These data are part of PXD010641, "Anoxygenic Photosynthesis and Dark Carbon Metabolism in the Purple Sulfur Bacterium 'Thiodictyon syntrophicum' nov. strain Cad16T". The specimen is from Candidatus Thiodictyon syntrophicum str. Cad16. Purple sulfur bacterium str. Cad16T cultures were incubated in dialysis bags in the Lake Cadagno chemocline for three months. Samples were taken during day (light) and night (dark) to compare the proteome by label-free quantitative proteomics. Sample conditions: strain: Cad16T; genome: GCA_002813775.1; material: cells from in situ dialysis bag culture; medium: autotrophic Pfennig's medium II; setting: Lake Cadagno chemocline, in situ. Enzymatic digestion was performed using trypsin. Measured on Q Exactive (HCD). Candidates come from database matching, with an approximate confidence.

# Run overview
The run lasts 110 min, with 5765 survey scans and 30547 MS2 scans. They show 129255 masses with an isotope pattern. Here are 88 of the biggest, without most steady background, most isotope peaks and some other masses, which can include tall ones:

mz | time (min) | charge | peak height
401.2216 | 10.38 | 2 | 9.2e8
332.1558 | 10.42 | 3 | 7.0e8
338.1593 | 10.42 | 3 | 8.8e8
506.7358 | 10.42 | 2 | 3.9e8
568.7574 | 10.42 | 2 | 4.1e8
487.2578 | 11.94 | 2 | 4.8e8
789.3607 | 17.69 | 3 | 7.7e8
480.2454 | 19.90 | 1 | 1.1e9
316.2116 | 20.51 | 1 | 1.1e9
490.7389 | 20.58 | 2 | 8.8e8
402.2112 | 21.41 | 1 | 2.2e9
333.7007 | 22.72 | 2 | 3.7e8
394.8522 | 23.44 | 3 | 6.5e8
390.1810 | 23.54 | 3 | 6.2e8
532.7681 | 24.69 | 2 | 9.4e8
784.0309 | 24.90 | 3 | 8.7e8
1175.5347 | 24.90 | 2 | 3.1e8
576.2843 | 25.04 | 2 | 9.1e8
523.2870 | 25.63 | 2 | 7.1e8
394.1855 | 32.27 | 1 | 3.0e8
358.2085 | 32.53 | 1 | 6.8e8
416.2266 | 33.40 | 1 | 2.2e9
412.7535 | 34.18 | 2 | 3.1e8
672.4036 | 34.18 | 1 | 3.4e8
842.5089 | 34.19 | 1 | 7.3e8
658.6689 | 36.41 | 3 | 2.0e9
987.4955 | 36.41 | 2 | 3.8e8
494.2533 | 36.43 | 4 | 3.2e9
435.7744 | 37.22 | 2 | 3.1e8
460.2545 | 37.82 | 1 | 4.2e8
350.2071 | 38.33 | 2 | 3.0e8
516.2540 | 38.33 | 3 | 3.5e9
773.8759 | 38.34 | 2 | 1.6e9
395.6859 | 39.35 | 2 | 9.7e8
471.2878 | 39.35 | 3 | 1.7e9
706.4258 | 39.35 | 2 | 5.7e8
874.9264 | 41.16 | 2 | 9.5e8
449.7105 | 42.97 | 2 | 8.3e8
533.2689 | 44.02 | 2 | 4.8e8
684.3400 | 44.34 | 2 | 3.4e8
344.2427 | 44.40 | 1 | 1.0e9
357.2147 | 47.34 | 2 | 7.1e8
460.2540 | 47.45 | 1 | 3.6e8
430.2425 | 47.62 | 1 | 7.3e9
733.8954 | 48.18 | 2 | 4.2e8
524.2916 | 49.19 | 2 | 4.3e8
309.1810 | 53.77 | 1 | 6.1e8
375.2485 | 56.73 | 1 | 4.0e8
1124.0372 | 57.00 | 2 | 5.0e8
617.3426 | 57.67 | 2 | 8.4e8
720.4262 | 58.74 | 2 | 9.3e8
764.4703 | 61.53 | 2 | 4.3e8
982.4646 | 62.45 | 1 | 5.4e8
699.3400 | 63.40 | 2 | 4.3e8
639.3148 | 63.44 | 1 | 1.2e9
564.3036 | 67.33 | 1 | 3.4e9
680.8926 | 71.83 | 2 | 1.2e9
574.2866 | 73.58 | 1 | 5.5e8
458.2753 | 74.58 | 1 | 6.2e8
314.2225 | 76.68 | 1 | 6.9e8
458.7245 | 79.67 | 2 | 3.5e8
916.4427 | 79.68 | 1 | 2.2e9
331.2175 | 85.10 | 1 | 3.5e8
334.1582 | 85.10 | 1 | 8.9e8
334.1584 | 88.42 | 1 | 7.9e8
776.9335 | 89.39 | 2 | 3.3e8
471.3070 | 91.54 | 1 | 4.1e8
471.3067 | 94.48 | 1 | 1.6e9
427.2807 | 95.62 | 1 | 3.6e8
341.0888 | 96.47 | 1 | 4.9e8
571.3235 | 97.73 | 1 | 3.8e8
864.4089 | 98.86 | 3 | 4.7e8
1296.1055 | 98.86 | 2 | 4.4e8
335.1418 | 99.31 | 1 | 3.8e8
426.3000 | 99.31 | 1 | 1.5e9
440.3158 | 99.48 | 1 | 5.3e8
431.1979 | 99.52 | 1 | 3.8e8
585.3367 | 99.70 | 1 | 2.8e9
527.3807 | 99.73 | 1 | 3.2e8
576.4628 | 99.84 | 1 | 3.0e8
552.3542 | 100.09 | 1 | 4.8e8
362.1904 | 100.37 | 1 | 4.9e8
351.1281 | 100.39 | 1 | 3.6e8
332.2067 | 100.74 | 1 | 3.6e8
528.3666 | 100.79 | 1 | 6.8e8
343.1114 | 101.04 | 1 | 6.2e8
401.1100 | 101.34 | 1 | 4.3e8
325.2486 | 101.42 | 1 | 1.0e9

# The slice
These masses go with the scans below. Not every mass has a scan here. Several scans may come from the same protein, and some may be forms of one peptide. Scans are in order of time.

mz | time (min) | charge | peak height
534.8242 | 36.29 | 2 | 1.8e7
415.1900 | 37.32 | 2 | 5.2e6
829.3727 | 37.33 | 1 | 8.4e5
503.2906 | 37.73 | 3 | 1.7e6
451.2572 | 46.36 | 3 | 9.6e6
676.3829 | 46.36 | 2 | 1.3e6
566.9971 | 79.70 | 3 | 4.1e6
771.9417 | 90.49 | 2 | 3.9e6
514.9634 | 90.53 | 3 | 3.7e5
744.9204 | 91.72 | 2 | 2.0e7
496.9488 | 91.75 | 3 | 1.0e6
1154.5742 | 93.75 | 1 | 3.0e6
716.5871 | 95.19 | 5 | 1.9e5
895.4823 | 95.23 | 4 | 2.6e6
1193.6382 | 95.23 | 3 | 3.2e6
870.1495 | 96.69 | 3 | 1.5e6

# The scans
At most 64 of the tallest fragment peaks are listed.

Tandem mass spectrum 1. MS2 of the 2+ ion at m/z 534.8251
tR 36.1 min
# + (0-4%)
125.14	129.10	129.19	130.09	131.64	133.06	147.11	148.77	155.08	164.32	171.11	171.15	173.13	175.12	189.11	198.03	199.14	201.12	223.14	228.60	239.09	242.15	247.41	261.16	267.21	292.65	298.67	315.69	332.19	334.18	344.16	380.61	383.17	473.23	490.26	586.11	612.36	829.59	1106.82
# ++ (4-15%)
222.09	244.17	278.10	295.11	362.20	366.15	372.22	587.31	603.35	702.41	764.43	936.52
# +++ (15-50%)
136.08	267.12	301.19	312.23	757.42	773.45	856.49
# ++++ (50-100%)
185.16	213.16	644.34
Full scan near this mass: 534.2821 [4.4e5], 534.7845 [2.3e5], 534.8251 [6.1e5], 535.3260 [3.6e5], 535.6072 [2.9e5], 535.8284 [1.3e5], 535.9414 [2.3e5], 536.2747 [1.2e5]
Ion assignments:
y8	644.34
b2	213.16
a2	185.16
y9	757.42
y10	856.49
b3	312.23
y3	301.19
y7	587.31
y4	372.22
y2	244.17
y1	147.11
y1-H2O	129.10
internal VV-CO	171.15
internal IG	171.11
internal VV	199.14
internal GP	155.08
y1-NH3	130.09
Ranking: {"IVVIGGSAAGPK": 0.99}
Likely co-fragmented peptide: MYAVIQTGGK, charge 2, m/z 534.28; its peaks: y3 261.16, b2 295.11, y4 362.20, b3 366.15, y5 490.26, y6 603.35, y7 702.41, y8 773.45, y9 936.52

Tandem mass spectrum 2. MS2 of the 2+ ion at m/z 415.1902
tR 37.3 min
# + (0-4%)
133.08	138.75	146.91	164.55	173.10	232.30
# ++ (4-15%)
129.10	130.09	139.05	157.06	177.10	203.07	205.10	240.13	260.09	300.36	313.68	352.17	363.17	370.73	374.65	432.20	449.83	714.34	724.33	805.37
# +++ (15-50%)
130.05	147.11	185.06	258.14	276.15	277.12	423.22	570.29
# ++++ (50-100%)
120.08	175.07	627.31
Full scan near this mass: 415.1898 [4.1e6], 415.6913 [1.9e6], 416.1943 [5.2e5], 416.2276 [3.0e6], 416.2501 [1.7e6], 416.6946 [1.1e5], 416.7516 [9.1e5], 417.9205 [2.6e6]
Ion assignments:
y5	627.31
a2	175.07
immonium F	120.08
y3	423.22
y2-H2O	258.14
y4	570.29
y2	276.15
y1	147.11
b2-H2O	185.06
internal FE	277.12
y1-H2O	129.10
b2	203.07
y1-NH3	130.09
internal GFF	352.17
internal GF	205.10
y6	714.34
b3	260.09
internal GF-CO	177.10
Ranking: {"DSGFFEK": 0.99}

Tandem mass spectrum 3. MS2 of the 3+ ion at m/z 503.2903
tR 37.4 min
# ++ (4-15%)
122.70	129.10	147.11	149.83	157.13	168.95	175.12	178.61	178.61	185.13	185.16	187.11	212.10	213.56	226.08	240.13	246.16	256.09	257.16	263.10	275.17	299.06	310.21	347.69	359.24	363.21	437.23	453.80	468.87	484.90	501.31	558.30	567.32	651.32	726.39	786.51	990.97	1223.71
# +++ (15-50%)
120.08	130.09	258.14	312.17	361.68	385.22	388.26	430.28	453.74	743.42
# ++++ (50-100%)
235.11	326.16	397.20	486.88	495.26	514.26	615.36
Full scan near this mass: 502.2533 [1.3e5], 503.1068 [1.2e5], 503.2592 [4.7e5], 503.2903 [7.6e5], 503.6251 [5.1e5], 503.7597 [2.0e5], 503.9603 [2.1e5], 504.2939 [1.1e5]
Ion assignments:
b5^2	326.16
b9-H2O^2	495.26
b7^2	397.20
b4	514.26
b6^2	361.68
b3	385.22
b8^2	453.74
y2-NH3	258.14
y3	388.26
y1-NH3	130.09
b5	651.32
y1-H2O	129.10
y7	786.51
y2	275.17
y1	147.11
internal AI	185.13
internal AI-CO	157.13
y2-H2O	257.16
Ranking: {"RLDEHAAITIIQK": 0.99}
Likely co-fragmented peptide: DFQNAALAR, charge 2, m/z 503.26; its peaks: y1 175.12, y2 246.16, b2 263.10, y3 359.24, y4 430.28, y5 501.31, y6 615.36, y7 743.42

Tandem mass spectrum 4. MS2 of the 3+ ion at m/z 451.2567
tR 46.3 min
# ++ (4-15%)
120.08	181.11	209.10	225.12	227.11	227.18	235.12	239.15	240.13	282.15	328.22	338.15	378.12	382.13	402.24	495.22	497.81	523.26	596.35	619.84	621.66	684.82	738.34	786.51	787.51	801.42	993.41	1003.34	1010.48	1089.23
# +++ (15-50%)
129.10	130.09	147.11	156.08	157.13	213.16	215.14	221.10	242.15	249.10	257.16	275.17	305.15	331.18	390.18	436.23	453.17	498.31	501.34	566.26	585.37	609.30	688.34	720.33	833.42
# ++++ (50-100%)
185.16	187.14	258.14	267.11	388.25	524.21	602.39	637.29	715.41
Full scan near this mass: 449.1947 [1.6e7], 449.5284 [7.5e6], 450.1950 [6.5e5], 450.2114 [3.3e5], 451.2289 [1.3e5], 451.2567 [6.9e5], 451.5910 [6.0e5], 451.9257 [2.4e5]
Compared with scan 3, the neutral mass is about 156.10 Da lighter. Recurring here: scan 3's y1, y2, y3 and y7. Moved by the same mass: scan 3's b5 to 495.22 (b4 here).
Ion assignments:
y2-NH3	258.14
y3	388.25
b6	637.29
y5	602.39
y2	275.17
internal DEHA	453.17
y1-H2O	129.10
y2-H2O	257.16
y4	501.34
y1	147.11
a6	609.30
b8-H2O	833.42
b5	566.26
y9^2 13C	498.31
y1-NH3	130.09
y9^2	497.81
b4	495.22
internal DEH	382.13
internal EHA	338.15
y7	786.51
y11^2	619.84
internal ITI	328.22
Ranking: {"LDEHAAITIIQK": 0.99}

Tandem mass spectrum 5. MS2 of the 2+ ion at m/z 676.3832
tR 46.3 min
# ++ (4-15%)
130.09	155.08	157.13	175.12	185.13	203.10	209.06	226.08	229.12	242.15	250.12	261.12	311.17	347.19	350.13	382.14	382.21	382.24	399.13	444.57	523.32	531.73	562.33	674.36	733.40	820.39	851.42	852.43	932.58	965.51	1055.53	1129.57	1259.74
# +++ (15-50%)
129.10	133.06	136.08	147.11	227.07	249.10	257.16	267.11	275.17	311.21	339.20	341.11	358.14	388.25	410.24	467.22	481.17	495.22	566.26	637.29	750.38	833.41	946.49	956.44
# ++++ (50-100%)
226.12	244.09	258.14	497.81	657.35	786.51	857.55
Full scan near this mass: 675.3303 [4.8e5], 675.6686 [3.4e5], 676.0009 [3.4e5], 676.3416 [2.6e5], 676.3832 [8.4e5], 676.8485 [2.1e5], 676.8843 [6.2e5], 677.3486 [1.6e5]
Same neutral mass as scan 4, in a different charge state and at about the same time. Recurring here: scan 4's b4, b5, b6, y1, y2, y3, y7 and y9^2.
Ion assignments:
y2-NH3	258.14
y8	857.55
y9^2	497.81
y7	786.51
y2	275.17
y1	147.11
b8-H2O	833.41
b5	566.26
y3	388.25
b9-H2O	946.49
internal EH	267.11
b6	637.29
y2-H2O	257.16
y1-H2O	129.10
b7	750.38
a4	467.22
b4	495.22
internal EH-H2O	249.10
internal AI-CO	157.13
y1-NH3	130.09
y10^2	562.33
internal IQ	242.15
b2	229.12
internal AI	185.13
b8	851.42
internal DEH	382.14
Ranking: {"LDEHAAITIIQK": 0.99}

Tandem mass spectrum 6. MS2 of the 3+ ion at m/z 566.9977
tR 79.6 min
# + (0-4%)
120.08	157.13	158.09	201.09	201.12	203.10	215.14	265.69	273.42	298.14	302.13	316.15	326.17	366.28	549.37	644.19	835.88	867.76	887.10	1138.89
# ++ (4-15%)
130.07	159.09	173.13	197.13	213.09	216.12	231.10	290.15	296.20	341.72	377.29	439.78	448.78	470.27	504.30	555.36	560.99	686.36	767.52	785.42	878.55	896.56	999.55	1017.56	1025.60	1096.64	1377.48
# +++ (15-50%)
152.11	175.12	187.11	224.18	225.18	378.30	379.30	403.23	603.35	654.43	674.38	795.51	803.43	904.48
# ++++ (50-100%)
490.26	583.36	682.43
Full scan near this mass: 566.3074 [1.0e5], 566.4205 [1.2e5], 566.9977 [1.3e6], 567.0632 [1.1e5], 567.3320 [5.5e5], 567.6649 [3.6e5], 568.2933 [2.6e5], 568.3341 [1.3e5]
Ion assignments:
b6	682.43
b5	583.36
y4	490.26
y6	674.38
y5	603.35
a6	654.43
y7	803.43
b7	795.51
y8	904.48
y1	175.12
y3	403.23
b9-H2O^2	504.30
a5	555.36
b4	470.27
b8-H2O	878.55
b9	1025.60
b8-H2O^2	439.78
y2	290.15
internal LS-CO	173.13
y9	1017.56
internal TE	231.10
internal LT-H2O	197.13
b10	1096.64
y7-H2O	785.42
b8^2	448.78
parent-H2O^3	560.99
a7	767.52
internal TE-H2O	213.09
y9-H2O	999.55
b8	896.56
b6^2	341.72
internal TEA	302.13
internal EA	201.09
internal SID	316.15
internal TE-CO	203.10
y1-NH3	158.09
internal SID-H2O	298.14
internal LT	215.14
internal LS	201.12
Ranking: {"RIEALVLTEALSIDR": 0.99}

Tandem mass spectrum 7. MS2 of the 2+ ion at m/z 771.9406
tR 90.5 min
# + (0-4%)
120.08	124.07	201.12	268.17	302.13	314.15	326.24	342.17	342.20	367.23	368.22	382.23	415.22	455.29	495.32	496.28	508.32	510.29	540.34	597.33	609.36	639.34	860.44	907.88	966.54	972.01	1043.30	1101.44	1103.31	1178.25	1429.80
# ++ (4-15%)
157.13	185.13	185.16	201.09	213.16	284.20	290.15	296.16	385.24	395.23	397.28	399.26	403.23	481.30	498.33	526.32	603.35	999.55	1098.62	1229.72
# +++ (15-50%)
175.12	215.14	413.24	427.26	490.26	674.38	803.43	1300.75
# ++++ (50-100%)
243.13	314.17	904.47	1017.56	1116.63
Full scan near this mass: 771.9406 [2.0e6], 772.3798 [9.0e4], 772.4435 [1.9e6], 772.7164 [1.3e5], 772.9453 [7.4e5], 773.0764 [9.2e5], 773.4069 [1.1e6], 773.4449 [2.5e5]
Compared with scan 6, the neutral mass is about 156.10 Da lighter. The peaks in common include scan 6's y2, y3, y4, y5, y6, y7, y8 and y9. Shifted by that mass: that scan's b4 to 314.17 (b3 here), b5 to 427.26 (b4 here), b6 to 526.32 (b5 here).
Ion assignments:
y9	1017.56
b3	314.17
y8	904.47
y10	1116.63
b2	243.13
y12	1300.75
y7	803.43
b4	427.26
y6	674.38
internal EALV	413.24
y1	175.12
a2	215.14
y4	490.26
y11	1229.72
b5	526.32
y5	603.35
internal ALV	284.20
a4	399.26
internal EA	201.09
internal AL	185.13
internal LV-CO	185.16
internal LV	213.16
y2	290.15
a5	498.33
y10-H2O	1098.62
y9-H2O	999.55
internal ALVL	397.28
internal AL-CO	157.13
internal ALSI	385.24
b3-H2O	296.16
y3	403.23
internal TEA	302.13
y13	1429.80
internal LVL	326.24
internal LS	201.12
internal LTEA	415.22
b5-H2O	508.32
Ranking: {"IEALVLTEALSIDR": 0.99}

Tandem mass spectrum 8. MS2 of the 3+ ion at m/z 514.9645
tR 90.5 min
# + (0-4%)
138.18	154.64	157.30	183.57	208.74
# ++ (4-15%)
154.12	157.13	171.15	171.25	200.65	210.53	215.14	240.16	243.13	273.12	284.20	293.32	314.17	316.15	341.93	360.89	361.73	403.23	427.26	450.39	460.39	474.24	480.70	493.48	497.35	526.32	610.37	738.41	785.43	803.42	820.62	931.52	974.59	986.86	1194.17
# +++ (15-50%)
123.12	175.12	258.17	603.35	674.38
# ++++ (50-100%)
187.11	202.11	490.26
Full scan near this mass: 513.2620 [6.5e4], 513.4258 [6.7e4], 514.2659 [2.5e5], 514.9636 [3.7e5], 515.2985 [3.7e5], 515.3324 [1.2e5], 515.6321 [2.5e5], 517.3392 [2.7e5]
Same neutral mass as scan 7, at another charge and at about the same time. Shared peaks include that scan's b4, b5, y1, y3, y4, y5, y6 and y7.
Ion assignments:
y4	490.26
y6	674.38
y5	603.35
y1	175.12
b5	526.32
b2	243.13
y3	403.23
b3	314.17
b4	427.26
y7	803.42
a2	215.14
y2-NH3	273.12
internal ALV	284.20
internal SID	316.15
Ranking: {"IEALVLTEALSIDR": 0.99}

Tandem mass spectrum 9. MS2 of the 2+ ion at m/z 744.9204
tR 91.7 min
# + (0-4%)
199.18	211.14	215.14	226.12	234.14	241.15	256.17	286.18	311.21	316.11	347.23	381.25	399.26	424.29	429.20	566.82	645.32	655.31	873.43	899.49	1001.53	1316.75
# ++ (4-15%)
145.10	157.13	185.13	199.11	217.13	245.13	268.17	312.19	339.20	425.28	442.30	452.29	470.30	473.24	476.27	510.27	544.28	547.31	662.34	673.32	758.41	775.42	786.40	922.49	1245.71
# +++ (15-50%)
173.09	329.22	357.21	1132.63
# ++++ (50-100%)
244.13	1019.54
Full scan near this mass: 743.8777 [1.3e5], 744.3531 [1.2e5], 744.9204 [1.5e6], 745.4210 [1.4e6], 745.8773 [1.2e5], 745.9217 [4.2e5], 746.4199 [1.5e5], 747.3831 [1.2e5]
Ion assignments:
y9	1019.54
b3	244.13
b4	357.21
b2	173.09
y10	1132.63
y3-H2O	329.22
a2	145.10
y5	547.31
internal PFLDAE	673.32
internal PFLD	473.24
y9^2	510.27
b4-H2O	339.20
y6	662.34
y7	775.42
internal PF	245.13
y8	922.49
internal AI-CO	157.13
y11	1245.71
y4	476.27
internal AI	185.13
b5	470.30
internal PFLDA	544.28
b5-H2O	452.29
internal PF-CO	217.13
a5	442.30
internal AAI	256.17
internal LDAE	429.20
y3	347.23
y2	234.14
internal LP	211.14
y12	1316.75
y9-H2O	1001.53
b3-H2O	226.12
y10^2	566.82
internal DAE	316.11
Ranking: {"TAAILPFLDAELSK": 0.99}

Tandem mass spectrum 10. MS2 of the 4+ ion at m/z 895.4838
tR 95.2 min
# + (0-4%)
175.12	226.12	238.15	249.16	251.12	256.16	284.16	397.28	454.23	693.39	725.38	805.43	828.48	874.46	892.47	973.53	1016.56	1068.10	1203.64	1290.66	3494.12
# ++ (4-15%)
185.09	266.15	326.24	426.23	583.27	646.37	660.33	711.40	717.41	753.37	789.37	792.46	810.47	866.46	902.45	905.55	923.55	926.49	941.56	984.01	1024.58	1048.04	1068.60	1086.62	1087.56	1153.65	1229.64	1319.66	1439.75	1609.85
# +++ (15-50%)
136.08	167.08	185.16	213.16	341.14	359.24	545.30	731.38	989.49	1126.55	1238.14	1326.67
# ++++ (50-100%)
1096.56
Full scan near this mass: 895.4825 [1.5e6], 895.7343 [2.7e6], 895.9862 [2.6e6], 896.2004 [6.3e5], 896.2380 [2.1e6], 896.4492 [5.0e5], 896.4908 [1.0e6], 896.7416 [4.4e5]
Ion assignments:
y21^2	1096.56
immonium Y	136.08
y21^3	731.38
y9	989.49
internal PS-H2O	167.08
y10	1126.55
y12	1326.67
y3	359.24
y24^2	1238.14
y5	545.30
b2	213.16
a2	185.16
internal PGAD	341.14
internal PSV-H2O	266.15
b10-H2O	923.55
y15	1609.85
y20^2	1048.04
y13	1439.75
y6	660.33
b10	941.56
internal PS	185.09
b9-H2O	810.47
y7	789.37
y17^2	926.49
b3	326.24
internal PGADLE	583.27
b11-H2O	1086.62
y25^2	1319.66
y8	902.45
y18^2	984.01
y21-H2O^2	1087.56
internal PSV	284.16
internal PGADL	454.23
y1	175.12
b4	397.28
y15^2	805.43
b9	828.48
internal PGA	226.12
Ranking: {"LVIATGATTLYPSVPGADLEGILSLHSLEDADALR": 0.99}

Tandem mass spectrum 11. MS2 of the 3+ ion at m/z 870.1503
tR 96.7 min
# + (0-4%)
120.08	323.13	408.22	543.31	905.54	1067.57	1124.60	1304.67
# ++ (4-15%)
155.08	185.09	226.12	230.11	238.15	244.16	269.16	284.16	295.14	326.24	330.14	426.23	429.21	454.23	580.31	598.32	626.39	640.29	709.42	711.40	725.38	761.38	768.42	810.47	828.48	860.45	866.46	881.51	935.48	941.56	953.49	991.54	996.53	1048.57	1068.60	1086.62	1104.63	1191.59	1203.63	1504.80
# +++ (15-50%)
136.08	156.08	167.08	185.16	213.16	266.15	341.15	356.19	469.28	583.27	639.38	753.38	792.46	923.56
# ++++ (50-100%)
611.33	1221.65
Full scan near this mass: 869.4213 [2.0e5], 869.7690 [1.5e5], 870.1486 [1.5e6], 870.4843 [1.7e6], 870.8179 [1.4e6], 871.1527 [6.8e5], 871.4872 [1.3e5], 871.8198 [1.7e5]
Against scan 10, this peptide measures about 970.48 Da lighter. The peaks in common include scan 10's b2, b3, b9 and b10. Shifted by that mass, divided by the ion's charge: scan 10's y12 to 356.19 (y3 here), y13 to 469.28 (y4 here), y15 to 639.38 (y6 here), y21^2 to 611.33 (y12^2 here).
Ion assignments:
y12	1221.65
y12^2	611.33
y1	156.08
immonium Y	136.08
internal PS-H2O	167.08
internal PGAD	341.15
b2	213.16
y6	639.38
internal PSV-H2O	266.15
a2	185.16
b10-H2O	923.56
y4	469.28
internal PGADLE	583.27
y3	356.19
internal PS	185.09
internal ATG	230.11
b9-H2O	810.47
y7	768.42
b11	1104.63
b10	941.56
y9	996.53
internal PGA	226.12
internal PG	155.08
y15	1504.80
b11-H2O	1086.62
internal PGADL	454.23
internal PSV	284.16
y12-H2O	1203.63
y2	269.16
b7	626.39
b8-H2O	709.42
b3	326.24
b9	828.48
y8	881.51
y10	1067.57
y11	1124.60
Ranking: {"LVIATGATTLYPSVPGADLEGILSLH": 0.99}

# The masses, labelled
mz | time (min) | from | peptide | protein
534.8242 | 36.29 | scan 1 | IVVIGGSAAGPK | Pyridine nucleotide-disulfide oxidoreductase (A0A2K8UCQ2)
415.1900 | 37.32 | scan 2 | DSGFFEK | Pyridine nucleotide-disulfide oxidoreductase (A0A2K8UCQ2)
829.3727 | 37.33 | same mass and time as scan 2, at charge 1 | DSGFFEK | Pyridine nucleotide-disulfide oxidoreductase (A0A2K8UCQ2)
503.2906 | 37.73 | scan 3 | RLDEHAAITIIQK | Pyridine nucleotide-disulfide oxidoreductase (A0A2K8UCQ2)
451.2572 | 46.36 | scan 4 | LDEHAAITIIQK | Pyridine nucleotide-disulfide oxidoreductase (A0A2K8UCQ2)
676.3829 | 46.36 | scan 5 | LDEHAAITIIQK | Pyridine nucleotide-disulfide oxidoreductase (A0A2K8UCQ2)
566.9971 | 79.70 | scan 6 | RIEALVLTEALSIDR | Pyridine nucleotide-disulfide oxidoreductase (A0A2K8UCQ2)
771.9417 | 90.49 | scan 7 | IEALVLTEALSIDR | Pyridine nucleotide-disulfide oxidoreductase (A0A2K8UCQ2)
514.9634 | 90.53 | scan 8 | IEALVLTEALSIDR | Pyridine nucleotide-disulfide oxidoreductase (A0A2K8UCQ2)
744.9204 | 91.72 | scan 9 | TAAILPFLDAELSK | Pyridine nucleotide-disulfide oxidoreductase (A0A2K8UCQ2)
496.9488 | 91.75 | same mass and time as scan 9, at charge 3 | TAAILPFLDAELSK | Pyridine nucleotide-disulfide oxidoreductase (A0A2K8UCQ2)
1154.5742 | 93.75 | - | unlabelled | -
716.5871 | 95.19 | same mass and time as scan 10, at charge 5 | LVIATGATTLYPSVPGADLEGILSLHSLEDADALR | Pyridine nucleotide-disulfide oxidoreductase (A0A2K8UCQ2)
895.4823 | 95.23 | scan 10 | LVIATGATTLYPSVPGADLEGILSLHSLEDADALR | Pyridine nucleotide-disulfide oxidoreductase (A0A2K8UCQ2)
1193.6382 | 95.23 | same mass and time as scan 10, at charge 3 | LVIATGATTLYPSVPGADLEGILSLHSLEDADALR | Pyridine nucleotide-disulfide oxidoreductase (A0A2K8UCQ2)
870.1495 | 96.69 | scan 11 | LVIATGATTLYPSVPGADLEGILSLH | Pyridine nucleotide-disulfide oxidoreductase (A0A2K8UCQ2)

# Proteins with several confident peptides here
- Scans 1, 2, 3, 4, 5, 6, 7, 8, 9, 10 and 11: 9 peptides of Pyridine nucleotide-disulfide oxidoreductase (THSYN_19115, A0A2K8UCQ2, Candidatus Thiodictyon). These scans cover residues 8-19, 26-38, 73-79, 82-96, 119-153 and 193-206 of its 567 residues.